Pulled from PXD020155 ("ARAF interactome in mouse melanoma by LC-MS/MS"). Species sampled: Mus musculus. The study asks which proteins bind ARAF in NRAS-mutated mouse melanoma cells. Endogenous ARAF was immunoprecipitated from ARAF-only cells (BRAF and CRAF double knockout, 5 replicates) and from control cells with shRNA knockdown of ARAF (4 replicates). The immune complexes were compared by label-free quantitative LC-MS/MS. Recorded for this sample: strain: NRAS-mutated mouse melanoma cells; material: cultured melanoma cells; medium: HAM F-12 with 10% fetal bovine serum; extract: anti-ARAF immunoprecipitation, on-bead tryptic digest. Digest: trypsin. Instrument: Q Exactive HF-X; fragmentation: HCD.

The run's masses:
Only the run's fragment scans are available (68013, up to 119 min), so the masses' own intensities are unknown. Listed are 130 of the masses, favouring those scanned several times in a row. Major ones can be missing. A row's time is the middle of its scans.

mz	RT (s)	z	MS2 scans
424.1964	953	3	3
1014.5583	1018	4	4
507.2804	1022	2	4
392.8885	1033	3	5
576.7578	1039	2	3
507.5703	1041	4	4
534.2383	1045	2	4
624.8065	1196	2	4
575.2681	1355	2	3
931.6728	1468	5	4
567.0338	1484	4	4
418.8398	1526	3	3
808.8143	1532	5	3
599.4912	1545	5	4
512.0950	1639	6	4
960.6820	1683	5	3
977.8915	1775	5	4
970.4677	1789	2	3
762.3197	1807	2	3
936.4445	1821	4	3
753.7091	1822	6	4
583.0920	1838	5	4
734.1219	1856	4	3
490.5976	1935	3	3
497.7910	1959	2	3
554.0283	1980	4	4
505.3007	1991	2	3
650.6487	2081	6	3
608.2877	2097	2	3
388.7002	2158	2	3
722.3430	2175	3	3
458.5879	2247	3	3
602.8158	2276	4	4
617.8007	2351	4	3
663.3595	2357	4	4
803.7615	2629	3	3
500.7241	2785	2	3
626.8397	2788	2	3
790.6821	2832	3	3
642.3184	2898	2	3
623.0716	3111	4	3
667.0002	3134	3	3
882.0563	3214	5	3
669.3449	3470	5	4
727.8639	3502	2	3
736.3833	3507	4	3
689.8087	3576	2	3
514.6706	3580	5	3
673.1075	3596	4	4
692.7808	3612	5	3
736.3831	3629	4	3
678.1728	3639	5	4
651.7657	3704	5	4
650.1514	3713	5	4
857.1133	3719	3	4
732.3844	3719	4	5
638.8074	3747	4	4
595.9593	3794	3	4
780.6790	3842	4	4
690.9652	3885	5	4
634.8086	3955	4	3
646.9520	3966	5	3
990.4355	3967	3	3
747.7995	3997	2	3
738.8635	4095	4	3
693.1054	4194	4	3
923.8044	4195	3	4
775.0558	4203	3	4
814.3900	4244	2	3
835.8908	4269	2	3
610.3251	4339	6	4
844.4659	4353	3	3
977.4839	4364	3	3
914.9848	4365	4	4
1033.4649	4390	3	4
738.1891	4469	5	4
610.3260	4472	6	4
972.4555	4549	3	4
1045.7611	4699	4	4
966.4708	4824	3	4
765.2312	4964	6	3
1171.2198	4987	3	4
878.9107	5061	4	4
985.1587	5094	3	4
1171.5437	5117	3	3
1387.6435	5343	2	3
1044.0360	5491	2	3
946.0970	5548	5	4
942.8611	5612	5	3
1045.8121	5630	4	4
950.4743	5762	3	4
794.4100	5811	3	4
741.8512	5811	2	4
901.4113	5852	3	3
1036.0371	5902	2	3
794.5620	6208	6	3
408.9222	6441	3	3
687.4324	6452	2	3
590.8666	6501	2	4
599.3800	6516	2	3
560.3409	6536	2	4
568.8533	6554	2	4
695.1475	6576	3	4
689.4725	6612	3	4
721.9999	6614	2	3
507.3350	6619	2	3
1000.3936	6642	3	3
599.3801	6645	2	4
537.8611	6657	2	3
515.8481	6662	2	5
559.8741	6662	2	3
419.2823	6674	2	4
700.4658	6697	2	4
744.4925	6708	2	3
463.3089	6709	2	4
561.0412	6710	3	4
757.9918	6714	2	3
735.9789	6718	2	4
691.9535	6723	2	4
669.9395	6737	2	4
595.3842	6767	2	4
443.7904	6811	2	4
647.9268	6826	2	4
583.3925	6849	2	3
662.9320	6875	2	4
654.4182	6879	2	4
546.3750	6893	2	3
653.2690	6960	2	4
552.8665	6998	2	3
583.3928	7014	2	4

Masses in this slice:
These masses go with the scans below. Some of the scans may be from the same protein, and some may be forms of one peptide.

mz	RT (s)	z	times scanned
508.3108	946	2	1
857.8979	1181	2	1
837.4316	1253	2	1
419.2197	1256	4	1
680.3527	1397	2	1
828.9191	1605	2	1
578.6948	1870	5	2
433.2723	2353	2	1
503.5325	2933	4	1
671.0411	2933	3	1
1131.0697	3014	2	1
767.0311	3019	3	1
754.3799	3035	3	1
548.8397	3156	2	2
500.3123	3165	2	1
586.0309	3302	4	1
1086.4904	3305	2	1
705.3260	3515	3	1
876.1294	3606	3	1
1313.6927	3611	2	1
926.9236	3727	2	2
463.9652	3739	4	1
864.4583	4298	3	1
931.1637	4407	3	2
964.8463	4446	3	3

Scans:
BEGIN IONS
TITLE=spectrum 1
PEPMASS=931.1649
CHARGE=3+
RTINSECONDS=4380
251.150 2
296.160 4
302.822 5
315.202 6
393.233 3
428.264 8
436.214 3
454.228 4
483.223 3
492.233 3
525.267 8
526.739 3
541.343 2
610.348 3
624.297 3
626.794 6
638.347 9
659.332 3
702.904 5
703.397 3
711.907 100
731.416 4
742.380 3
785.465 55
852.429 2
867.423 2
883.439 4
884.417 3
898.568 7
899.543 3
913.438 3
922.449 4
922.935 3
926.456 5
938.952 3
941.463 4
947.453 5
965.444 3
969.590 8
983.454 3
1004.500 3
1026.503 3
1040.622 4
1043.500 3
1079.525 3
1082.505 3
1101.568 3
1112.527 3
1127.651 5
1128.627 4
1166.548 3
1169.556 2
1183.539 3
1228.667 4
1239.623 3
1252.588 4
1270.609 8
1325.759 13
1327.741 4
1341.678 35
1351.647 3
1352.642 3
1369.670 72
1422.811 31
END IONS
Ions assigned: 428.264 [y4] | 541.343 [y5 +L] | 785.465 [y7 +PF] | 393.233 [y7++] | 898.568 [y8 +L] | 969.590 [y9 +A] | 1040.622 [y10 +A] | 1127.651 [y11 +S] | 1325.759 [y13 +PT] | 1422.811 [y14 +P] | 711.907 [y14++] | 742.380 [b7] | 926.456 [b9 +PS] | 1112.527 [b11 +GE] | 1270.609 [b13 +AS] | 1369.670 [b14 +V] | 947.453 [b20++] | 702.904 [y14-H2O++] | 703.397 [y14-NH3++] | 454.228 [b5-H2O] | 1166.548 [b12-NH3] | 1252.588 [b13-H2O] | 626.794 [b13-H2O++] | 1351.647 [b14-H2O] | 1352.642 [b14-NH3] | 867.423 [b18-H2O++] | 938.952 [b20-NH3++] | 1341.678 [a14] | 296.160 [internal PPT] | 525.267 [internal PPTSAA]
Suggested sequence: LSSPSNRPSGEASVPPTSAALPFLPVGR (high)
From: Ataxin-2-like protein (Atxn2l, Q7TQH0)

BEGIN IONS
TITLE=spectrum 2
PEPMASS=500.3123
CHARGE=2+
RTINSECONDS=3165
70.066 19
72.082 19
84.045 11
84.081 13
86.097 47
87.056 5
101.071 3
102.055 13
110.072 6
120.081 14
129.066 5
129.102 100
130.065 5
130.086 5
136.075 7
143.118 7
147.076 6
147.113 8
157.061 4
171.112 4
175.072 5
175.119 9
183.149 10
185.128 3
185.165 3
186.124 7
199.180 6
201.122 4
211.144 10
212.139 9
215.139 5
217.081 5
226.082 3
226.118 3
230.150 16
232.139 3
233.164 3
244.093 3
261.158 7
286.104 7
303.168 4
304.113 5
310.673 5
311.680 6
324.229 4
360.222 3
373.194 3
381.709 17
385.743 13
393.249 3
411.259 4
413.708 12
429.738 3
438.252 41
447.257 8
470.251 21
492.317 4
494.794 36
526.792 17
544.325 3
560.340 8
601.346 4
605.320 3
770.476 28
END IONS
Ions assigned: 147.113 [y1 +K] | 261.158 [y2 +N] | 360.222 [y3 +V] | 447.257 [y4 +S] | 560.340 [y5 +L] | 770.476 [y7 +PL] | 385.743 [y7++] | 230.150 [b2 +TK] | 129.102 [y1-H2O] | 130.086 [y1-NH3] | 212.139 [b2-H2O] | 324.229 [internal PLL] | 411.259 [internal PLLS] | 70.066 [immonium P] | 72.082 [immonium V] | 84.081 [immonium K-NH3] | 86.097 [immonium L/I] | 87.056 [immonium N]
Suggested sequence: TKPLLSVNK (very high)
From: Ataxin-2-like protein (Atxn2l, Q7TQH0)

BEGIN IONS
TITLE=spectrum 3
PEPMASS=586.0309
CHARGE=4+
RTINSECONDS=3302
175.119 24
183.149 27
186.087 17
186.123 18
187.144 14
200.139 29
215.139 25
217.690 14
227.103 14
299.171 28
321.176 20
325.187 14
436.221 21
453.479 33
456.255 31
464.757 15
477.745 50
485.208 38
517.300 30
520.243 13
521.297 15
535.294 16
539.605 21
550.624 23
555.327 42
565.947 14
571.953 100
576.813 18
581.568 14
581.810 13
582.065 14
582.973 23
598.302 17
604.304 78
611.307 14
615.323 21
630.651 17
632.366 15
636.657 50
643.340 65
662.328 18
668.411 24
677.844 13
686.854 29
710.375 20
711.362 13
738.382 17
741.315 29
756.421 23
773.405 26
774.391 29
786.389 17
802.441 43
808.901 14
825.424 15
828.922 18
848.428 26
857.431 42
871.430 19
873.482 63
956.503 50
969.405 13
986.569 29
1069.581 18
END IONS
Ions assigned: 321.176 [y3 +SSK] | 517.300 [y5 +PV] | 741.315 [y7 +GS[+79.9663]] | 969.405 [y9 +PM] | 485.208 [y9++] | 186.123 [b2 +GK] | 786.389 [b7] | 956.503 [b9 +GL] | 1069.581 [b10 +L] | 535.294 [b10++] | 686.854 [b13++ +TSD] | 643.340 [y7-H3PO4] | 774.391 [y8-H3PO4] | 871.430 [y9-H3PO4] | 436.221 [y9-H3PO4++] | 576.813 [b11-H2O++] | 677.844 [b13-H2O++]
Suggested sequence: GKEKEVDGLLTSDPMGS[+79.9663]PVSSK (high)
From: Ataxin-2-like protein (Atxn2l, Q7TQH0)

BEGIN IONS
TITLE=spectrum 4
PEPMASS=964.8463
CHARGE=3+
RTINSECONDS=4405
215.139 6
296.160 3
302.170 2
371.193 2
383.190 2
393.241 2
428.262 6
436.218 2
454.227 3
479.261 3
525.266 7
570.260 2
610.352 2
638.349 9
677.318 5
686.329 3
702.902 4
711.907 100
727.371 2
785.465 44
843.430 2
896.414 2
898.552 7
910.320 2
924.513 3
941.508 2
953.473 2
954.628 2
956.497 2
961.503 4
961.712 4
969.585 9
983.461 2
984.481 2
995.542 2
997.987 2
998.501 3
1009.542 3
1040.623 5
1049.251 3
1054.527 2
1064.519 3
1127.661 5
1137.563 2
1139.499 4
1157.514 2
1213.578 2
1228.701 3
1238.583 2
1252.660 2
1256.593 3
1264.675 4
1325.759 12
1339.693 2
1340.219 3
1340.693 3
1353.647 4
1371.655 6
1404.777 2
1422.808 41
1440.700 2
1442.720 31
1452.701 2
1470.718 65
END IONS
Compared with scan 1, this peptide measures about 101.04 Da heavier. The peaks in common include scan 1's y7++, y8, y9, y10, y11, y13, y14 and y14++. Moved by the same mass, divided by the ion's charge: scan 1's b7 to 843.430 (b8 here), b11 to 1213.578 (b12 here), b13 to 1371.655 (b14 here), b14 to 1470.718 (b15 here), b20++ to 997.987 (b21++ here).
Ions assigned: 428.262 [y4] | 785.465 [y7 +PFL] | 393.241 [y7++] | 898.552 [y8 +L] | 969.585 [y9 +A] | 1040.623 [y10 +A] | 1127.661 [y11 +S] | 1228.701 [y12 +T] | 1325.759 [y13 +P] | 1422.808 [y14 +P] | 711.907 [y14++] | 1252.660 [y25++] | 1339.693 [y27++ +SS] | 215.139 [b2 +TL] | 302.170 [b3 +S] | 843.430 [b8] | 1213.578 [b12] | 1371.655 [b14 +AS] | 686.329 [b14++] | 1470.718 [b15 +V] | 997.987 [b21++] | 1054.527 [b22++ +L] | 702.902 [y14-H2O++] | 924.513 [y19-H2O++] | 371.193 [b4-H2O] | 1353.647 [b14-H2O] | 677.318 [b14-H2O++] | 1452.701 [b15-H2O] | 953.473 [b20-H2O++] | 1442.720 [a15] | 296.160 [internal PPT] | 383.190 [internal PPTS] | 454.227 [internal PPTSA] | 525.266 [internal PPTSAA]
Suggested sequence: TLSSPSNRPSGEASVPPTSAALPFLPVGR (very high)
From: Ataxin-2-like protein (Atxn2l, Q7TQH0)

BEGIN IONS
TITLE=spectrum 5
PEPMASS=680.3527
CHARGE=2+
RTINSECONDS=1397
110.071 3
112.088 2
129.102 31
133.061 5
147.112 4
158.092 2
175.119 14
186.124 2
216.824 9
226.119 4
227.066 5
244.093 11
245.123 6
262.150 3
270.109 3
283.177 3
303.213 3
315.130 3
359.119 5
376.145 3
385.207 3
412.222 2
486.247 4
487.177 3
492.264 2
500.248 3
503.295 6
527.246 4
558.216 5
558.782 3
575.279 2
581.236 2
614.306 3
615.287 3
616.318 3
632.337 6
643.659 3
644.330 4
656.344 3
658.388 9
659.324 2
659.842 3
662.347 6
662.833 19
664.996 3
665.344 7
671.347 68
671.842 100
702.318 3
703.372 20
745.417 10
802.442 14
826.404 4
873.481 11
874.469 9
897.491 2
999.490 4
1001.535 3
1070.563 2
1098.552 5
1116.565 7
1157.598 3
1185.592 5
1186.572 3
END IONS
Ions assigned: 175.119 [y1 +R] | 262.150 [y2 +S] | 658.388 [y6] | 745.417 [y7 +S] | 874.469 [y8 +E] | 616.318 [y12++] | 486.247 [b5] | 615.287 [b6 +E] | 702.318 [b7 +S] | 999.490 [b10 +PSL] | 500.248 [b10++] | 1098.552 [b11 +V] | 1185.592 [b12 +S] | 1070.563 [y10-NH3] | 1157.598 [y11-NH3] | 158.092 [a2] | 245.123 [a3] | 671.347 [parent-H2O++] | 671.842 [parent-NH3++] | 385.207 [internal SPSL] | 112.088 [immonium R-NH3]
Suggested sequence: QGSGRESPSLVSR (very high)
From: Ataxin-2-like protein (Atxn2l, Q7TQH0)

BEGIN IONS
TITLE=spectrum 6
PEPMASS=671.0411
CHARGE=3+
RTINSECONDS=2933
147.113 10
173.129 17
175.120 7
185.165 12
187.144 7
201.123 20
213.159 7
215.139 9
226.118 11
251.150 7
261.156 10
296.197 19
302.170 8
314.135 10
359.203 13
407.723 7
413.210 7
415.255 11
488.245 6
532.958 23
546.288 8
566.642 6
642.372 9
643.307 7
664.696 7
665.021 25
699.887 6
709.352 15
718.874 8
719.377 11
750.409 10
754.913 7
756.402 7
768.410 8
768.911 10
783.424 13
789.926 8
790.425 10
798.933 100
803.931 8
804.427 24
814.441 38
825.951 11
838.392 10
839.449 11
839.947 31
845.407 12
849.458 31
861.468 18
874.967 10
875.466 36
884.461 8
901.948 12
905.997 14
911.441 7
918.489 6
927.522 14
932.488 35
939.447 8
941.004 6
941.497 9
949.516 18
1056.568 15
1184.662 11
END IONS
Ions assigned: 175.120 [y1 +R] | 359.203 [y3 +PS] | 488.245 [y4 +E] | 814.441 [y7 +PTK] | 407.723 [y7++] | 927.522 [y8 +L] | 1056.568 [y9 +E] | 1184.662 [y10 +K] | 642.372 [y11++ +V] | 699.887 [y12++ +D] | 750.409 [y13++ +T] | 798.933 [y14++ +P] | 849.458 [y15++ +T] | 566.642 [y15+++] | 905.997 [y16++ +L] | 949.516 [y17++ +S] | 201.123 [b2 +LS] | 415.255 [b4 +LT] | 789.926 [y14-H2O++] | 790.425 [y14-NH3++] | 941.004 [y17-NH3++] | 296.197 [b3-H2O] | 173.129 [a2] | 187.144 [internal LT-CO] | 215.139 [internal LT] | 302.170 [internal SLT] | 314.135 [internal PTD]
Suggested sequence: LSLTPTDVKELPTKEPSR (very high)
From: Ataxin-2-like protein (Atxn2l, Q7TQH0)

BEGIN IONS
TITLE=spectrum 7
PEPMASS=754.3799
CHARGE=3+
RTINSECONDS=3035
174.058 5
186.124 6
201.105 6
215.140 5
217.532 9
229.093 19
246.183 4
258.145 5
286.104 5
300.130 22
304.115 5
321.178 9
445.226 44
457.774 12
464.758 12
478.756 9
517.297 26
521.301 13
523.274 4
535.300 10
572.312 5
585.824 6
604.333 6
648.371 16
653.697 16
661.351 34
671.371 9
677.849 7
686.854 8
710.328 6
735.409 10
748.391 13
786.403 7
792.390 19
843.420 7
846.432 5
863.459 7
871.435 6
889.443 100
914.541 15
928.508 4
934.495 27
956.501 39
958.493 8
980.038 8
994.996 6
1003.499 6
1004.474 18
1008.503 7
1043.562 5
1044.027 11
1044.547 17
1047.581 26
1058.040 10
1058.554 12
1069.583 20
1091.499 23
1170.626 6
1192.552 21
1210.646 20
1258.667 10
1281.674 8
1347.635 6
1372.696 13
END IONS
Compared with scan 3, this peptide measures about 79.98 Da lighter. Shared peaks include scan 3's b2, b7, b9, b10, b10++, b13++, y3 and y5. Moved by the same mass, divided by the ion's charge: scan 3's y7 to 661.351, y9 to 889.443, y9++ to 445.226.
Ions assigned: 321.178 [y3 +SSK] | 517.297 [y5 +PV] | 604.333 [y6 +S] | 661.351 [y7 +G] | 792.390 [y8 +M] | 889.443 [y9 +P] | 445.226 [y9++] | 1004.474 [y10 +D] | 1091.499 [y11 +S] | 1192.552 [y12 +T] | 186.124 [b2 +GK] | 572.312 [b5 +EKE] | 671.371 [b6 +V] | 786.403 [b7 +D] | 843.420 [b8 +G] | 956.501 [b9 +L] | 478.756 [b9++] | 1069.583 [b10 +L] | 535.300 [b10++] | 1170.626 [b11 +T] | 585.824 [b11++] | 1372.696 [b13 +SD] | 686.854 [b13++] | 871.435 [y9-H2O] | 677.849 [b13-H2O++] | 928.508 [a9] | 748.391 [parent-H2O+++] | 215.140 [internal LT] | 258.145 [internal KE] | 286.104 [internal TSD-H2O] | 304.115 [internal TSD]
Suggested sequence: GKEKEVDGLLTSDPMGSPVSSK (very high)
From: Ataxin-2-like protein (Atxn2l, Q7TQH0)

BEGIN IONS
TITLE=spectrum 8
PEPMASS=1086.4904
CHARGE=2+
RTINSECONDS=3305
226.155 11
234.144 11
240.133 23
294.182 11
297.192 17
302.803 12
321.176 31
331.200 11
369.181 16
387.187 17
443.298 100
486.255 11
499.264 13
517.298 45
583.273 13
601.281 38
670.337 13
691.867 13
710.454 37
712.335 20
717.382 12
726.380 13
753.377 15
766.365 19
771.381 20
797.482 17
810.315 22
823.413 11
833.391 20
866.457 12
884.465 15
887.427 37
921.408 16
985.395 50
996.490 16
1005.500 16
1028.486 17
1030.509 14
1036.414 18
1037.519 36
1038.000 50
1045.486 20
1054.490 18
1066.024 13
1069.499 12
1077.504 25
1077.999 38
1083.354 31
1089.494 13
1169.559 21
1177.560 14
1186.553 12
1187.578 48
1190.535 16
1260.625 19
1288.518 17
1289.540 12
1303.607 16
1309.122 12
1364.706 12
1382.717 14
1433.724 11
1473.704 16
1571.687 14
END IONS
Ions assigned: 234.144 [y2 +SK] | 321.176 [y3 +S] | 517.298 [y5 +PV] | 985.395 [y9] | 1288.518 [y12 +TSD] | 1571.687 [y15 +GLL] | 387.187 [b3 +EKE] | 486.255 [b4 +V] | 601.281 [b5 +D] | 771.381 [b7 +GL] | 884.465 [b8 +L] | 1187.578 [b11 +TSD] | 887.427 [y9-H3PO4] | 921.408 [y9-CH4SO] | 1089.494 [y11-H3PO4] | 1190.535 [y12-H3PO4] | 1303.607 [y13-H3PO4] | 1473.704 [y15-H3PO4] | 240.133 [b2-H2O] | 369.181 [b3-H2O] | 583.273 [b5-H2O] | 753.377 [b7-H2O] | 866.457 [b8-H2O] | 1169.559 [b11-H2O] | 1054.490 [parent-CH4SO++]
Suggested sequence: EKEVDGLLTSDPM[+15.9949]GS[+79.9663]PVSSK (high); alternatively EKEVDGLLTSDP[+15.9949]MGS[+79.9663]PVSSK (very low)
The doubt is over which residue is modified.
From: Ataxin-2-like protein (Atxn2l, Q7TQH0)

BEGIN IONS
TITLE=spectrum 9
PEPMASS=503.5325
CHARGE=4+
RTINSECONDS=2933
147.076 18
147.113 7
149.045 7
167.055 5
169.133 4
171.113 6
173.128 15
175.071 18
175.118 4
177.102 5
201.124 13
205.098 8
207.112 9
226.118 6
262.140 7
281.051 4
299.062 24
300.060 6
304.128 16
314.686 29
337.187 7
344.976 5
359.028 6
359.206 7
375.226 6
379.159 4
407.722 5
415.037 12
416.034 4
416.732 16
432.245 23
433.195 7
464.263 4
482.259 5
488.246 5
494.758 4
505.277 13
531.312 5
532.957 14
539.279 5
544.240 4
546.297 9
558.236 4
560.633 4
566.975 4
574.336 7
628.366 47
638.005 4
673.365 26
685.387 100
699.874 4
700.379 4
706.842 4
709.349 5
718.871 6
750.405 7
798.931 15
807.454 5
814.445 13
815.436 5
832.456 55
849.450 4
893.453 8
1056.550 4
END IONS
The same neutral mass as scan 6, at another charge and at about the same time. Shared peaks include that scan's y4, y7, y7++, y9, y12++, y13++, y14++ and y15++.
Ions assigned: 175.118 [y1 +R] | 359.206 [y3 +PS] | 488.246 [y4 +E] | 814.445 [y7 +PTK] | 407.722 [y7++] | 464.263 [y8++ +L] | 1056.550 [y9 +E] | 699.874 [y12++ +DVK] | 750.405 [y13++ +T] | 798.931 [y14++ +P] | 532.957 [y14+++] | 849.450 [y15++ +T] | 201.124 [b2 +LS] | 173.128 [a2] | 700.379 [y12++ 13C]
Suggested sequence: LSLTPTDVKELPTKEPSR (very high)
From: Ataxin-2-like protein (Atxn2l, Q7TQH0)
Likely co-fragmented peptide: SSFGPVGLDK (2+, m/z 503.76): 147.113 [y1] | 175.071 [b2] | 262.140 [y2] | 375.226 [y3] | 379.159 [b4] | 432.245 [y4] | 531.312 [y5] | 628.366 [y6] | 685.387 [y7] | 832.456 [y8]

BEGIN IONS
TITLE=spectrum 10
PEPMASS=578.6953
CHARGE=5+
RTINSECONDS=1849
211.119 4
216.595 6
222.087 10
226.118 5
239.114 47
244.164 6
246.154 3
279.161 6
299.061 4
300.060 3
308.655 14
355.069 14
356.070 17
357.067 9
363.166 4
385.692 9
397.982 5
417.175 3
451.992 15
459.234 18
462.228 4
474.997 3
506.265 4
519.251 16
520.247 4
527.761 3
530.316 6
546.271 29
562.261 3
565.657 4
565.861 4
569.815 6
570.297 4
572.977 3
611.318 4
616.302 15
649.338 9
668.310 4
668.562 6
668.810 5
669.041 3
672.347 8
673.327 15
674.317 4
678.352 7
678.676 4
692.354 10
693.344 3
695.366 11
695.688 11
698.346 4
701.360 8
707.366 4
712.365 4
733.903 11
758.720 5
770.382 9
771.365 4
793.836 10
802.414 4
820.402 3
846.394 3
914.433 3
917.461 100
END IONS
Ions assigned: 246.154 [y2 +AR] | 462.228 [y4 +SE] | 519.251 [y5 +G] | 616.302 [y6 +P] | 308.655 [y6++] | 673.327 [y7 +G] | 770.382 [y8 +P] | 385.692 [y8++] | 712.365 [b8] | 733.903 [b15++] | 572.977 [b17+++ +HL] | 611.318 [b18+++ +D] | 649.338 [b19+++ +N] | 678.352 [b20+++ +S] | 707.366 [b21+++ +S] | 758.720 [b23+++ +PG]
Suggested sequence: GGRPGLSSLPPRGPHHLDNSSPGPGSEAR (high)
From: Ataxin-2-like protein (Atxn2l, Q7TQH0)

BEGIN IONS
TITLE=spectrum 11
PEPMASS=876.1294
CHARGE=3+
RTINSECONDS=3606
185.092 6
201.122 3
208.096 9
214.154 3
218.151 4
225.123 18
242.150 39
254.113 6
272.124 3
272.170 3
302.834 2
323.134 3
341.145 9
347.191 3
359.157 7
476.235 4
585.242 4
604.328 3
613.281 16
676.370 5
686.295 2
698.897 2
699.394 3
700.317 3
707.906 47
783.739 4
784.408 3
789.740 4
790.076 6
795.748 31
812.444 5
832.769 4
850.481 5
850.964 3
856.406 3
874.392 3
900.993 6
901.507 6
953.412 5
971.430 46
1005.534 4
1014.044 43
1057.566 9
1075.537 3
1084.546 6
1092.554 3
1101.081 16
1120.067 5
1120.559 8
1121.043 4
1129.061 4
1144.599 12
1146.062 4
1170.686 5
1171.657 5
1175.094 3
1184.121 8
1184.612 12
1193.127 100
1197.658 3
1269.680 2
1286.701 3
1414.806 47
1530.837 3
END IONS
Ions assigned: 218.151 [y2 +AK] | 347.191 [y3 +E] | 476.235 [y4 +E] | 604.328 [y5 +K] | 1170.686 [y10] | 1414.806 [y12 +PF] | 707.906 [y12++] | 850.481 [y15++ +GLD] | 900.993 [y16++ +T] | 1014.044 [y18++ +PE] | 1057.566 [y19++ +S] | 1101.081 [y20++ +S] | 1144.599 [y21++ +S] | 1193.127 [y22++ +P] | 795.748 [y22+++] | 242.150 [b2 +LQ] | 201.122 [y2-NH3] | 699.394 [y6-H2O] | 698.897 [y12-H2O++] | 1005.534 [y18-NH3++] | 1092.554 [y20-NH3++] | 1184.121 [y22-H2O++] | 1184.612 [y22-NH3++] | 225.123 [b2-NH3] | 214.154 [a2] | 185.092 [internal PS] | 254.113 [internal PSS-H2O] | 272.124 [internal PSS] | 359.157 [internal PSSS] | 613.281 [internal PETGLD]
Suggested sequence: LQPSSSPETGLDPFPSRILKEEAK (very high)
From: Ataxin-2-like protein (Atxn2l, Q7TQH0)

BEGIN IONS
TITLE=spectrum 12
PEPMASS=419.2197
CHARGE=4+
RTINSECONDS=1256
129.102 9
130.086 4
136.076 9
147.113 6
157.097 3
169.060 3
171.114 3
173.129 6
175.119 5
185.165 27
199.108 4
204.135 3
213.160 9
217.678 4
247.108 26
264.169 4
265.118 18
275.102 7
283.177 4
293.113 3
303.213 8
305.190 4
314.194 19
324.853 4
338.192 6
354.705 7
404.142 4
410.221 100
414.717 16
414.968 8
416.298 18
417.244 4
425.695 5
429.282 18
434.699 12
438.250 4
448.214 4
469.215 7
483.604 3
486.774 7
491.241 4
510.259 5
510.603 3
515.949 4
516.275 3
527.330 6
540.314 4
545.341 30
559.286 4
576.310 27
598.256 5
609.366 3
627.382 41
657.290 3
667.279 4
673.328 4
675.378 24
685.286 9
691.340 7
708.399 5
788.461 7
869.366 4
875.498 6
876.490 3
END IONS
Ions assigned: 147.113 [y1 +K] | 204.135 [y2 +G] | 576.310 [y5 +SRE] | 675.378 [y6 +V] | 338.192 [y6++] | 788.461 [y7 +L] | 875.498 [y8 +S] | 438.250 [y8++] | 486.774 [y9++ +P] | 324.853 [y9+++] | 129.102 [y1-H2O] | 130.086 [y1-NH3] | 559.286 [y5-NH3] | 169.060 [b2-NH3] | 469.215 [b5-NH3] | 598.256 [b6-NH3] | 685.286 [b7-NH3] | 869.366 [b9-NH3] | 434.699 [b9-H2O++] | 491.241 [b10-H2O++] | 414.717 [parent-H2O++++] | 414.968 [parent-NH3++++]
Suggested sequence: QGSGRESPSLVSREGK (high)
From: Ataxin-2-like protein (Atxn2l, Q7TQH0)

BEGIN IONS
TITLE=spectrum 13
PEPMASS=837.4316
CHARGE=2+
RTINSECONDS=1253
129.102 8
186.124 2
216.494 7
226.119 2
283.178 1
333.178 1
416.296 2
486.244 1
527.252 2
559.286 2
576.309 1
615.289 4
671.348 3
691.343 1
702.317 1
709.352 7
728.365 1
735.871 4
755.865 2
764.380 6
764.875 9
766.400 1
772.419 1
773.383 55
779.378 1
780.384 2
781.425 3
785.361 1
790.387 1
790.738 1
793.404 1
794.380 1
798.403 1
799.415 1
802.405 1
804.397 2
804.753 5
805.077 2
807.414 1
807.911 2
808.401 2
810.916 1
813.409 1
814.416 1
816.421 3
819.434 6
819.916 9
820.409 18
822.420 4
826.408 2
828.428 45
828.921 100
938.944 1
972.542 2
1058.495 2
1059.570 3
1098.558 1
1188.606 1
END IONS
Relative to scan 5, the neutral mass is about 314.16 Da heavier. The peaks in common include scan 5's b5, b6, b7 and b11. Moved by the same mass: scan 5's y2 to 576.309 (y5 here), y6 to 972.542 (y9 here), y7 to 1059.570 (y10 here), y8 to 1188.606 (y11 here).
Ions assigned: 333.178 [y3 +EGK] | 576.309 [y5 +SR] | 972.542 [y9] | 1059.570 [y10 +S] | 1188.606 [y11 +E] | 486.244 [b5] | 615.289 [b6 +E] | 702.317 [b7 +S] | 1098.558 [b11] | 671.348 [b13++ +SR] | 735.871 [b14++ +E] | 764.380 [b15++ +G] | 129.102 [y1-H2O] | 186.124 [y2-H2O] | 559.286 [y5-NH3] | 755.865 [b15-NH3++] | 828.428 [parent-H2O++] | 828.921 [parent-NH3++] | 764.875 [b15++ 13C]
Suggested sequence: QGSGRESPSLVSREGK (high)
From: Ataxin-2-like protein (Atxn2l, Q7TQH0)

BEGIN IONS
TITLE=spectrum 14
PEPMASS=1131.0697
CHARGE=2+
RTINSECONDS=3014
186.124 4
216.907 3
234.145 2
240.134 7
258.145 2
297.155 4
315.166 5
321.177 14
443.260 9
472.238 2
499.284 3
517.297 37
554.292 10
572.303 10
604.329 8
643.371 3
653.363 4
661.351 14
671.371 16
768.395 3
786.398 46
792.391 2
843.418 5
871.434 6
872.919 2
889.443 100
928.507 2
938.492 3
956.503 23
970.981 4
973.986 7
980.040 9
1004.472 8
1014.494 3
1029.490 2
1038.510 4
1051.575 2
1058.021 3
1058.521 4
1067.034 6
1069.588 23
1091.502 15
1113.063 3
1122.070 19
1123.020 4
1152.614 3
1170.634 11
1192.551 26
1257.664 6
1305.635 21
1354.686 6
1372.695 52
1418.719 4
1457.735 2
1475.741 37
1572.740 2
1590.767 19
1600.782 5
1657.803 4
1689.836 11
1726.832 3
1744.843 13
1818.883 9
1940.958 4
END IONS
Same neutral mass as scan 7, in a different charge state and at about the same time. The peaks in common include that scan's y5, y6, y7, y8, y9, y10, y11 and y12.
Ions assigned: 234.145 [y2 +SK] | 321.177 [y3 +S] | 517.297 [y5 +PV] | 604.329 [y6 +S] | 661.351 [y7 +G] | 792.391 [y8 +M] | 889.443 [y9 +P] | 1004.472 [y10 +D] | 1091.502 [y11 +S] | 1192.551 [y12 +T] | 1305.635 [y13 +L] | 1418.719 [y14 +L] | 1475.741 [y15 +G] | 1590.767 [y16 +D] | 1689.836 [y17 +V] | 1818.883 [y18 +E] | 973.986 [y19++ +K] | 1038.510 [y20++ +E] | 186.124 [b2 +GK] | 315.166 [b3 +E] | 443.260 [b4 +K] | 572.303 [b5 +E] | 671.371 [b6 +V] | 786.398 [b7 +D] | 843.418 [b8 +G] | 956.503 [b9 +L] | 1069.588 [b10 +L] | 1170.634 [b11 +T] | 1257.664 [b12 +S] | 1372.695 [b13 +D] | 1600.782 [b15 +PM] | 1657.803 [b16 +G] | 1744.843 [b17 +S] | 872.919 [b17++] | 1940.958 [b19 +PV] | 970.981 [b19++] | 1014.494 [b20++ +S] | 1058.021 [b21++ +S] | 499.284 [y5-H2O] | 871.434 [y9-H2O] | 1457.735 [y15-H2O] | 297.155 [b3-H2O] | 554.292 [b5-H2O] | 653.363 [b6-H2O] | 768.395 [b7-H2O] | 938.492 [b9-H2O] | 1051.575 [b10-H2O] | 1152.614 [b11-H2O] | 1354.686 [b13-H2O] | 1726.832 [b17-H2O] | 928.507 [a9] | 1122.070 [parent-H2O++] | 240.134 [internal KE-H2O] | 258.145 [internal KE] | 472.238 [internal KEVD] | 1058.521 [b21++ 13C]
Suggested sequence: GKEKEVDGLLTSDPMGSPVSSK (very high)
From: Ataxin-2-like protein (Atxn2l, Q7TQH0)

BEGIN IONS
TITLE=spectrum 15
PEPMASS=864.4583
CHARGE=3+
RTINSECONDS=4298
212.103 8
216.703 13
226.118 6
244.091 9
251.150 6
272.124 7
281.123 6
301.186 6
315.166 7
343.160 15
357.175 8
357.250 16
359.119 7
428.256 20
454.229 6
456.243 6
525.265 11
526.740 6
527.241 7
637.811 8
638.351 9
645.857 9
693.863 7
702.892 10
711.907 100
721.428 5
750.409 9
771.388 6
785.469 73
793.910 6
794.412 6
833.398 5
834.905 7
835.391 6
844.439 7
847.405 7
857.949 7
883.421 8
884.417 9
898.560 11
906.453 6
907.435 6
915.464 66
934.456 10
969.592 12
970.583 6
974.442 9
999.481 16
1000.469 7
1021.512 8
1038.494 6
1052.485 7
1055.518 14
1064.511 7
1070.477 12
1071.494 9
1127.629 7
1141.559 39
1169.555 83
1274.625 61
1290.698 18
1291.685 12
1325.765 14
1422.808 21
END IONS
Compared with scan 1, this peptide measures about 200.12 Da lighter. The peaks in common include scan 1's y4, y7, y8, y9, y13, y14 and y14++. Moved by the same mass, divided by the ion's charge: that scan's b13 to 1070.477 (b11 here), b14 to 1169.555 (b12 here), b20++ to 847.405 (b18++ here).
Ions assigned: 428.256 [y4] | 785.469 [y7 +PFL] | 898.560 [y8 +L] | 969.592 [y9 +A] | 1325.765 [y13] | 1422.808 [y14 +P] | 711.907 [y14++] | 272.124 [b3 +SPS] | 1070.477 [b11] | 1169.555 [b12 +V] | 847.405 [b18++] | 702.892 [y14-H2O++] | 1052.485 [b11-H2O] | 526.740 [b11-H2O++] | 527.241 [b11-NH3++] | 1141.559 [a12] | 357.175 [internal PTSA] | 454.229 [internal PPTSA] | 525.265 [internal PPTSAA]
Suggested sequence: SPSNRPSGEASVPPTSAALPFLPVGR (high)
From: Ataxin-2-like protein (Atxn2l, Q7TQH0)

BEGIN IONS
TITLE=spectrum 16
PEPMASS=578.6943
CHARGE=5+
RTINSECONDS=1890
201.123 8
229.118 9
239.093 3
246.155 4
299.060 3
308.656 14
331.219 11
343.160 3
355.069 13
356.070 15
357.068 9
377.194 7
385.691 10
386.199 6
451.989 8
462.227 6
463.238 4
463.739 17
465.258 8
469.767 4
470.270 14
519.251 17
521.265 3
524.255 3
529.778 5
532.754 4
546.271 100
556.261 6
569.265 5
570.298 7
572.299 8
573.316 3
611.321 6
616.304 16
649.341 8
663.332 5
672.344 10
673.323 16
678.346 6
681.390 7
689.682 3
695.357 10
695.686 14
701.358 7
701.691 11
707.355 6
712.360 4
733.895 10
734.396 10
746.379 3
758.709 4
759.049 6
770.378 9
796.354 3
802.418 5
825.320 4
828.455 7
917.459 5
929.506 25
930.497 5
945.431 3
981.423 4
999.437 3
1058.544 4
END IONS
Same precursor as scan 10. The peaks in common include that scan's y2, y4, y5, y6, y6++, y7, y8 and y8++.
Ions assigned: 246.155 [y2 +AR] | 462.227 [y4 +SE] | 519.251 [y5 +G] | 616.304 [y6 +P] | 308.656 [y6++] | 673.323 [y7 +G] | 770.378 [y8 +P] | 385.691 [y8++] | 712.360 [b8] | 733.895 [b15++] | 802.418 [b16++ +H] | 611.321 [b18+++ +LD] | 649.341 [b19+++ +N] | 678.346 [b20+++ +S] | 707.355 [b21+++ +S] | 758.709 [b23+++ +PG] | 695.357 [b8-NH3] | 343.160 [internal LDN] | 734.396 [b15++ 13C] | 759.049 [b23+++ 13C]
Suggested sequence: GGRPGLSSLPPRGPHHLDNSSPGPGSEAR (high)
From: Ataxin-2-like protein (Atxn2l, Q7TQH0)
Likely co-fragmented peptide: VETFSGVYKK (2+, m/z 579.31): 229.118 [b2] | 681.390 [y6] | 828.455 [y7] | 929.506 [y8] | 1058.544 [y9]

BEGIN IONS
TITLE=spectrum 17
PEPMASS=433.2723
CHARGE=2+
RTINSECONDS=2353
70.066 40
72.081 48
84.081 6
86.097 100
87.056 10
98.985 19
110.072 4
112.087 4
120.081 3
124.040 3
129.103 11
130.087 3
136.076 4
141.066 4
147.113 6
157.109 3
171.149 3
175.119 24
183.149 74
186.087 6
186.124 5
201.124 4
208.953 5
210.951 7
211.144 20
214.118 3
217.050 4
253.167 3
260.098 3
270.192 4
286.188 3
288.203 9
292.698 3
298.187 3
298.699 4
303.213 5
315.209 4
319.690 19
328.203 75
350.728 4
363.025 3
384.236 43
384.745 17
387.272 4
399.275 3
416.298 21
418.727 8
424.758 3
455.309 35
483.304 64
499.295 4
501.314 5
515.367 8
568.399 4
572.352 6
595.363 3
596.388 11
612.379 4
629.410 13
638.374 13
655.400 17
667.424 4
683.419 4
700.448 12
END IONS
Ions assigned: 175.119 [y1 +R] | 655.400 [y5] | 328.203 [y5++] | 384.745 [y6++ +L] | 211.144 [b2 +PL] | 157.109 [y1-H2O] | 638.374 [y5-NH3] | 319.690 [y5-NH3++] | 183.149 [a2] | 424.758 [parent-NH3++] | 384.236 [internal QRV] | 70.066 [immonium P] | 72.081 [immonium V] | 86.097 [immonium L/I] | 112.087 [immonium R-NH3]
Suggested sequence: PLPQRVR (moderate)
From: Ataxin-2-like protein (Atxn2l, Q7TQH0), if the peptide is right

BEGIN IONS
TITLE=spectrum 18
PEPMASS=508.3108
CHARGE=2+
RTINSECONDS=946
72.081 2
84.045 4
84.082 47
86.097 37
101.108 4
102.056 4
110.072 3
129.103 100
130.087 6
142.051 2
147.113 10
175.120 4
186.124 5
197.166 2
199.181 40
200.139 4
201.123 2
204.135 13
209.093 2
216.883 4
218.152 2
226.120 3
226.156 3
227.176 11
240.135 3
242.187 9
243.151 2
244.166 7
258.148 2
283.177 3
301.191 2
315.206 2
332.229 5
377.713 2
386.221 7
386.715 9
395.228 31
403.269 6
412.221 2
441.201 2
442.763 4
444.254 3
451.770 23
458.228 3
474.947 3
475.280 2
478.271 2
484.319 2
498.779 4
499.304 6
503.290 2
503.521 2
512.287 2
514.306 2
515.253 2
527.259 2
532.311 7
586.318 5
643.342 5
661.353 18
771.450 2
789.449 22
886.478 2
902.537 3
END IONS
Ions assigned: 147.113 [y1 +K] | 204.135 [y2 +G] | 332.229 [y3 +K] | 403.269 [y4 +A] | 532.311 [y5 +E] | 661.353 [y6 +E] | 789.449 [y7 +K] | 395.228 [y7++] | 902.537 [y8 +L] | 451.770 [y8++] | 227.176 [b2 +IL] | 484.319 [b4 +KE] | 129.103 [y1-H2O] | 130.087 [y1-NH3] | 186.124 [y2-H2O] | 315.206 [y3-NH3] | 258.148 [y5-NH3++] | 643.342 [y6-H2O] | 386.221 [y7-H2O++] | 386.715 [y7-NH3++] | 442.763 [y8-H2O++] | 199.181 [a2] | 499.304 [parent-H2O++] | 200.139 [internal AK] | 242.187 [internal LK] | 458.228 [internal KEEA] | 84.045 [immonium E-H2O] | 84.082 [immonium K-NH3] | 86.097 [immonium L/I] | 101.108 [immonium K] | 102.056 [immonium E]
Suggested sequence: ILKEEAKGK (very high)
From: Ataxin-2-like protein (Atxn2l, Q7TQH0)

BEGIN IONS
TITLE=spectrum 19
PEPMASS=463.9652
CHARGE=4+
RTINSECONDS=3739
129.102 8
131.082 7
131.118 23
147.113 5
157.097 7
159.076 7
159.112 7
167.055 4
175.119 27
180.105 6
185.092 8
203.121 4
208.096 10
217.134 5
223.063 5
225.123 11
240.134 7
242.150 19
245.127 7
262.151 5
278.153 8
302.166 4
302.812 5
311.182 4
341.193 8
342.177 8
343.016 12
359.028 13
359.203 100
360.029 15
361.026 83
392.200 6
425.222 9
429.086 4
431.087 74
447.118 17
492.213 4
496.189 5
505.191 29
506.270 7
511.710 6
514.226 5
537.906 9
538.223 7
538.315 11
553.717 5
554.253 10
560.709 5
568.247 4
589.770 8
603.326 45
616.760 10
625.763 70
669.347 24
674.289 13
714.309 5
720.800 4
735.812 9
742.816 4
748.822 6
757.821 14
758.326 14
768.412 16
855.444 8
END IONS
Compared with scan 11, the neutral mass is about 773.53 Da lighter. Recurring here: scan 11's b2. Shifted by that mass, divided by the ion's charge: scan 11's y16++ to 514.226 (y9++ here), y20++ to 714.309 (y13++ here), y21++ to 757.821 (y14++ here).
Ions assigned: 175.119 [y1 +R] | 262.151 [y2 +S] | 359.203 [y3 +P] | 180.105 [y3++] | 506.270 [y4 +F] | 603.326 [y5 +P] | 302.166 [y5++] | 514.226 [y9++] | 714.309 [y13++] | 757.821 [y14++ +S] | 242.150 [b2 +LQ] | 245.127 [y2-NH3] | 341.193 [y3-H2O] | 342.177 [y3-NH3] | 748.822 [y14-H2O++] | 225.123 [b2-NH3] | 758.326 [y14++ 13C]
Suggested sequence: LQPSSSPETGLDPFPSR with a calcium ion in place of two protons (+37.947 Da) (unlocalised) (high)
From: Ataxin-2-like protein (Atxn2l, Q7TQH0)

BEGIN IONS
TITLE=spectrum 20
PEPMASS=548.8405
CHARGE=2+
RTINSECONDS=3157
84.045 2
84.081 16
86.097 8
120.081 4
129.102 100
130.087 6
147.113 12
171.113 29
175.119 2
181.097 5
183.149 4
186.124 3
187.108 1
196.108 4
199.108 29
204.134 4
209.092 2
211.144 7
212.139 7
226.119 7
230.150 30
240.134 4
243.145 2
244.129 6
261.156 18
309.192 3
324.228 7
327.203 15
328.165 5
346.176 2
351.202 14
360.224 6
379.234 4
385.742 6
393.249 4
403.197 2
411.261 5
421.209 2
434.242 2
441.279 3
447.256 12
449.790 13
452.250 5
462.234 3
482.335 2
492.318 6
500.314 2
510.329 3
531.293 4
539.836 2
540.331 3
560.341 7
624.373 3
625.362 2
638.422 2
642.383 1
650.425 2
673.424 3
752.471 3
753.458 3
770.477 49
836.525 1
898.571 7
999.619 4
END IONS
Against scan 2, the neutral mass is about 97.06 Da heavier. Recurring here: that scan's y1, y2, y3, y4, y5, y7 and y7++. Shifted by that mass: that scan's b2 to 327.203 (b3 here).
Ions assigned: 147.113 [y1 +K] | 261.156 [y2 +N] | 360.224 [y3 +V] | 447.256 [y4 +S] | 560.341 [y5 +L] | 673.424 [y6 +L] | 770.477 [y7 +P] | 385.742 [y7++] | 898.571 [y8 +K] | 449.790 [y8++] | 999.619 [y9 +T] | 500.314 [y9++] | 199.108 [b2 +PT] | 327.203 [b3 +K] | 650.425 [b6 +PLL] | 836.525 [b8 +SV] | 129.102 [y1-H2O] | 130.087 [y1-NH3] | 243.145 [y2-H2O] | 244.129 [y2-NH3] | 752.471 [y7-H2O] | 753.458 [y7-NH3] | 441.279 [y8-NH3++] | 181.097 [b2-H2O] | 309.192 [b3-H2O] | 171.113 [a2] | 539.836 [parent-H2O++] | 540.331 [parent-NH3++] | 183.149 [internal PL-CO] | 187.108 [internal SV] | 211.144 [internal PL] | 212.139 [internal TK-H2O] | 230.150 [internal TK] | 324.228 [internal PLL] | 411.261 [internal PLLS] | 510.329 [internal PLLSV] | 624.373 [internal PLLSVN] | 84.081 [immonium K-NH3] | 86.097 [immonium L/I]
Suggested sequence: PTKPLLSVNK (very high)
From: Ataxin-2-like protein (Atxn2l, Q7TQH0)

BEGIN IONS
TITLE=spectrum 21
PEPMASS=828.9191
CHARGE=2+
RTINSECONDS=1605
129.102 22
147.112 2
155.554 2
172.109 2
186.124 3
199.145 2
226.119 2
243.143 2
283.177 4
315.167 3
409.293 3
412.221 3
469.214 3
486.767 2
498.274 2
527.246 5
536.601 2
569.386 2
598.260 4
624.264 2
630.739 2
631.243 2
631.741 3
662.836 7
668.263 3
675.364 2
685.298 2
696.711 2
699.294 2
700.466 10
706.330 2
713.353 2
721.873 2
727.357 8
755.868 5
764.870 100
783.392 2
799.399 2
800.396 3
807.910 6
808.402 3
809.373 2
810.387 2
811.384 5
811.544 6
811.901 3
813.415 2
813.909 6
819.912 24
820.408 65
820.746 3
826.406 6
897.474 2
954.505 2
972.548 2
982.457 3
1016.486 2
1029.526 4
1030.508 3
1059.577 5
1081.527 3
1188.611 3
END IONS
Compared with scan 13, the neutral mass is about 17.03 Da lighter. The peaks in common include that scan's y9, y10 and y11. Shifted by that mass, divided by the ion's charge: scan 13's b5 to 469.214, b6 to 598.260, b7 to 685.298, b11 to 1081.527, b13++ to 662.836.
Ions assigned: 147.112 [y1 +K] | 972.548 [y9] | 1059.577 [y10 +S] | 1188.611 [y11 +E] | 469.214 [b5] | 598.260 [b6 +E] | 685.298 [b7 +S] | 982.457 [b10 +PSL] | 1081.527 [b11 +V] | 662.836 [b13++ +SR] | 727.357 [b14++ +E] | 755.868 [b15++ +G] | 129.102 [y1-H2O] | 186.124 [y2-H2O] | 315.167 [y3-H2O] | 668.263 [b7-NH3] | 819.912 [parent-H2O++] | 820.408 [parent-NH3++]
Suggested sequence: [-17.0265]-QGSGRESPSLVSREGK (very high)
From: Ataxin-2-like protein (Atxn2l, Q7TQH0)

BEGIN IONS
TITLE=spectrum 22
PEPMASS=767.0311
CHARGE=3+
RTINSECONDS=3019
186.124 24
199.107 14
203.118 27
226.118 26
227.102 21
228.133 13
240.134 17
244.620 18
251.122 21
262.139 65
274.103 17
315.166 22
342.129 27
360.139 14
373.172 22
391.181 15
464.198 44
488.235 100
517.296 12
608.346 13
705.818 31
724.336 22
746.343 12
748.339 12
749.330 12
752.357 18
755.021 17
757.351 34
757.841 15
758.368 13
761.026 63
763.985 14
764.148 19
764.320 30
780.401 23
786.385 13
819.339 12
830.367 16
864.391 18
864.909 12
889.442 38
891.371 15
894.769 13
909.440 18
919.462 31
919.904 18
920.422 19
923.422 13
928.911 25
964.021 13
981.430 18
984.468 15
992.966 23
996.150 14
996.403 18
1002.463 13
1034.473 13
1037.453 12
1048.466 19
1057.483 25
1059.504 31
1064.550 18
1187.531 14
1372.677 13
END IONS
Ions assigned: 517.296 [y5] | 889.442 [y9] | 757.351 [y15++] | 864.391 [y17++ +VD] | 928.911 [y18++ +E] | 992.966 [y19++ +K] | 1057.483 [y20++ +E] | 186.124 [b2 +GK] | 315.166 [b3 +E] | 786.385 [b7] | 705.818 [b13++] | 748.339 [y15-H2O++] | 919.904 [y18-H2O++] | 984.468 [y19-NH3++] | 1048.466 [y20-H2O++] | 981.430 [b19-NH3++] | 761.026 [parent-H2O+++]
Suggested sequence: GKEKEVDGLLTSDPMGSPVSSK with a calcium ion in place of two protons (+37.947 Da); the site is not settled (low)
From: Ataxin-2-like protein (Atxn2l, Q7TQH0), if the peptide is right

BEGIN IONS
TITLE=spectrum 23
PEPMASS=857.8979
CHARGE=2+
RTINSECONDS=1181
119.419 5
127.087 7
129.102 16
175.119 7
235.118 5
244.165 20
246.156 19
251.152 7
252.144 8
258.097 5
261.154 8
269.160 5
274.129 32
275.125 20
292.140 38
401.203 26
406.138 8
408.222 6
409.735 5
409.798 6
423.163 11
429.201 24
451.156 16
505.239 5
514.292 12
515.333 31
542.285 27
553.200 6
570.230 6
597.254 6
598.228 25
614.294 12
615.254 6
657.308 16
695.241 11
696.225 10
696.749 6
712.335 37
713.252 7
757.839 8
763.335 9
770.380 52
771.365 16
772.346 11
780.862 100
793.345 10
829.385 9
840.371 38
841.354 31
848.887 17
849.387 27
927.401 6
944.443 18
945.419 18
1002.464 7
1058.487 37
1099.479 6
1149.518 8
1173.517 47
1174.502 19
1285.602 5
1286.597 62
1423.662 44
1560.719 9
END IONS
Ions assigned: 175.119 [y1 +R] | 246.156 [y2 +A] | 770.380 [y8] | 944.443 [y10 +SS] | 1058.487 [y11 +N] | 1173.517 [y12 +D] | 1286.597 [y13 +L] | 1423.662 [y14 +H] | 712.335 [y14++] | 1560.719 [y15 +H] | 780.862 [y15++] | 829.385 [y16++ +P] | 292.140 [b3 +GPH] | 429.201 [b4 +H] | 542.285 [b5 +L] | 657.308 [b6 +D] | 771.365 [b7 +N] | 945.419 [b9 +SS] | 1099.479 [b11 +PG] | 772.346 [y15-NH3++] | 274.129 [b3-H2O] | 840.371 [b8-H2O] | 841.354 [b8-NH3] | 927.401 [b9-H2O] | 127.087 [a2] | 401.203 [a4] | 514.292 [a5] | 848.887 [parent-H2O++] | 849.387 [parent-NH3++] | 235.118 [internal PH] | 251.152 [internal HL] | 275.125 [internal HH]
Suggested sequence: GPHHLDNSSPGPGSEAR (very high)
From: Ataxin-2-like protein (Atxn2l, Q7TQH0)

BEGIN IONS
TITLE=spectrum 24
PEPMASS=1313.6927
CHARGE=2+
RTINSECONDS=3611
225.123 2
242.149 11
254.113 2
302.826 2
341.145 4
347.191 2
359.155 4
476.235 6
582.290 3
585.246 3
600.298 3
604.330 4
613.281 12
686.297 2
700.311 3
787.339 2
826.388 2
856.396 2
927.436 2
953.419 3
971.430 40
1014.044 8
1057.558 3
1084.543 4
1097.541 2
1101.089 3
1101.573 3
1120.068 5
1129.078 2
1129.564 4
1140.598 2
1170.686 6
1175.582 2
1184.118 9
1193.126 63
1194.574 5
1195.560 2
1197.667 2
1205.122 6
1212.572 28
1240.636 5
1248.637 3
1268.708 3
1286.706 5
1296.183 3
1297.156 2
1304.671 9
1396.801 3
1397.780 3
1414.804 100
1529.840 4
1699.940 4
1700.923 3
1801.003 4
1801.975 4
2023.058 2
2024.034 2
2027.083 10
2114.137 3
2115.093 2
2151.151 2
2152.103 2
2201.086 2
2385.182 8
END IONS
Same neutral mass as scan 11, at another charge and at about the same time. Recurring here: that scan's y4, y5, y10, y12, y18++, y19++, y20++ and y22++.
Ions assigned: 347.191 [y3 +EAK] | 476.235 [y4 +E] | 604.330 [y5 +K] | 1170.686 [y10] | 1414.804 [y12 +PF] | 1529.840 [y13 +D] | 1699.940 [y15 +GL] | 1801.003 [y16 +T] | 2027.083 [y18 +PE] | 1014.044 [y18++] | 2114.137 [y19 +S] | 1057.558 [y19++] | 1101.089 [y20++ +S] | 1193.126 [y22++ +PS] | 242.149 [b2 +LQ] | 600.298 [b6] | 826.388 [b8 +PE] | 927.436 [b9 +T] | 1097.541 [b11 +GL] | 1212.572 [b12 +D] | 2023.058 [b19] | 2151.151 [b20 +K] | 1140.598 [b21++ +E] | 1205.122 [b22++ +E] | 1240.636 [b23++ +A] | 1396.801 [y12-H2O] | 1397.780 [y12-NH3] | 1184.118 [y22-H2O++] | 1248.637 [y23-NH3++] | 225.123 [b2-NH3] | 582.290 [b6-H2O] | 1194.574 [b12-H2O] | 1195.560 [b12-NH3] | 1304.671 [parent-H2O++] | 359.155 [internal PSSS] | 613.281 [internal PETGLD]
Suggested sequence: LQPSSSPETGLDPFPSRILKEEAK (very high)
From: Ataxin-2-like protein (Atxn2l, Q7TQH0)

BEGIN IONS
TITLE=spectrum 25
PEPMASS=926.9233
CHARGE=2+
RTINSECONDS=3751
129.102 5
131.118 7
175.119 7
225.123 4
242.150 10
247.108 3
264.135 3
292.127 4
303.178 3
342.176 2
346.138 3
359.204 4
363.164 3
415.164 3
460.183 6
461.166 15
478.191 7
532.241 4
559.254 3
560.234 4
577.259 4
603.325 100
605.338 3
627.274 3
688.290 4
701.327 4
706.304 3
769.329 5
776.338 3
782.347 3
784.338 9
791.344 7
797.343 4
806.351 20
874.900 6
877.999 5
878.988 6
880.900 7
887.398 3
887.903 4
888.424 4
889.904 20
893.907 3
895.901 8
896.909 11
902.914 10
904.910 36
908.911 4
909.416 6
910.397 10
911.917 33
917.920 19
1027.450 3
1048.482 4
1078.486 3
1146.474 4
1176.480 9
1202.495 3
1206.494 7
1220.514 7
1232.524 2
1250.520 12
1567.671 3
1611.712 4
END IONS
Ions assigned: 175.119 [y1 +R] | 359.204 [y3 +PS] | 603.325 [y5 +PF] | 627.274 [y11++] | 806.351 [y15++] | 242.150 [b2 +LQ] | 1250.520 [b12] | 342.176 [y3-NH3] | 701.327 [y6-NH3] | 797.343 [y15-H2O++] | 225.123 [b2-NH3] | 917.920 [parent-H2O++]
Suggested sequence: LQPSSSPETGLDPFPSR plus a calcium ion in place of two protons (+37.947 Da), site not determined (low)
From: Ataxin-2-like protein (Atxn2l, Q7TQH0), if the peptide is right

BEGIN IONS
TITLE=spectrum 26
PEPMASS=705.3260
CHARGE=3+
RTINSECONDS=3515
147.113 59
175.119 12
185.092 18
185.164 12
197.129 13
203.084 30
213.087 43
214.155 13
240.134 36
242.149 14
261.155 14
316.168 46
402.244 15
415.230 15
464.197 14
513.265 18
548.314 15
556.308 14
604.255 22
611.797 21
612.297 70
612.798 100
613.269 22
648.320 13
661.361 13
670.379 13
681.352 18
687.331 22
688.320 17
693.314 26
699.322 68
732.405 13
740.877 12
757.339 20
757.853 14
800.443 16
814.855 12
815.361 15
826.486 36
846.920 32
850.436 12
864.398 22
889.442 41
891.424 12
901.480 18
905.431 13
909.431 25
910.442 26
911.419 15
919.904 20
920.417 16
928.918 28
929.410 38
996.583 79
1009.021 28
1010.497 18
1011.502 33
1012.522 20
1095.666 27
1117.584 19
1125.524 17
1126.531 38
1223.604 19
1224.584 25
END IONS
Ions assigned: 147.113 [y1 +K] | 661.361 [y7] | 889.442 [y9 +PM] | 757.339 [y15++] | 814.855 [y16++ +D] | 864.398 [y17++ +V] | 928.918 [y18++ +E] | 613.269 [b11++] | 919.904 [y18-H2O++] | 920.417 [y18-NH3++] | 240.134 [b2-H2O] | 185.092 [b3-H2O++] | 604.255 [b11-H2O++] | 699.322 [parent-H2O+++] | 815.361 [y16++ 13C]
Suggested sequence: EKEVDGLLTSDPMGSPVSSK plus a calcium ion in place of two protons (+37.947 Da), site not determined (low)
From: Ataxin-2-like protein (Atxn2l, Q7TQH0), if the peptide is right

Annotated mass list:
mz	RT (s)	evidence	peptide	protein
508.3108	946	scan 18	ILKEEAKGK	Atxn2l
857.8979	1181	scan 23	GPHHLDNSSPGPGSEAR	Atxn2l
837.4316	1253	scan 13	QGSGRESPSLVSREGK	Atxn2l
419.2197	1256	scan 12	QGSGRESPSLVSREGK	Atxn2l
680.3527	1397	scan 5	QGSGRESPSLVSR	Atxn2l
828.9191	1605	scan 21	[-17.0265]-QGSGRESPSLVSREGK	Atxn2l
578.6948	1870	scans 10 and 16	GGRPGLSSLPPRGPHHLDNSSPGPGSEAR	Atxn2l
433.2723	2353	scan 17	PLPQRVR (uncertain)	Atxn2l, if the peptide is right
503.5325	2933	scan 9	LSLTPTDVKELPTKEPSR	Atxn2l
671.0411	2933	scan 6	LSLTPTDVKELPTKEPSR	Atxn2l
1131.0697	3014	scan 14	GKEKEVDGLLTSDPMGSPVSSK	Atxn2l
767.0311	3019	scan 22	GKEKEVDGLLTSDPMGSPVSSK + a calcium ion in place of two protons (+37.947 Da) (site open) (only a guess)	Atxn2l, if the peptide is right
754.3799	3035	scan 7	GKEKEVDGLLTSDPMGSPVSSK	Atxn2l
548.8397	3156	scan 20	PTKPLLSVNK	Atxn2l
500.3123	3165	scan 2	TKPLLSVNK	Atxn2l
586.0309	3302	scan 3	GKEKEVDGLLTSDPMGS[+79.9663]PVSSK	Atxn2l
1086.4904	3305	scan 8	EKEVDGLLTSDPM[+15.9949]GS[+79.9663]PVSSK (site uncertain)	Atxn2l
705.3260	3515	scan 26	EKEVDGLLTSDPMGSPVSSK and a calcium ion in place of two protons (+37.947 Da), position not fixed by the fragments (only a guess)	Atxn2l, if the peptide is right
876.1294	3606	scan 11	LQPSSSPETGLDPFPSRILKEEAK	Atxn2l
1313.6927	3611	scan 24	LQPSSSPETGLDPFPSRILKEEAK	Atxn2l
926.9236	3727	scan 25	LQPSSSPETGLDPFPSR with a calcium ion in place of two protons (+37.947 Da); the site is not settled (only a guess)	Atxn2l, if the peptide is right
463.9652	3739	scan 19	LQPSSSPETGLDPFPSR with a calcium ion in place of two protons (+37.947 Da); the site is not settled	Atxn2l
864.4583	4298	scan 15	SPSNRPSGEASVPPTSAALPFLPVGR	Atxn2l
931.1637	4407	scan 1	LSSPSNRPSGEASVPPTSAALPFLPVGR	Atxn2l
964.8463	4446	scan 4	TLSSPSNRPSGEASVPPTSAALPFLPVGR	Atxn2l

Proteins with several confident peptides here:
- Scans 1, 2, 3, 4, 5, 6, 7, 8, 9, 10, 11, 12, 13, 14, 15, 16, 18, 19, 20, 21, 23 and 24: 15 peptides of Ataxin-2-like protein (Atxn2l, Q7TQH0). These scans cover residues 331-346, 369-397, 419-447, 502-519, 557-602 and 671-680 of its 1049 residues. Scans 17, 22, 25 and 26 may belong here too.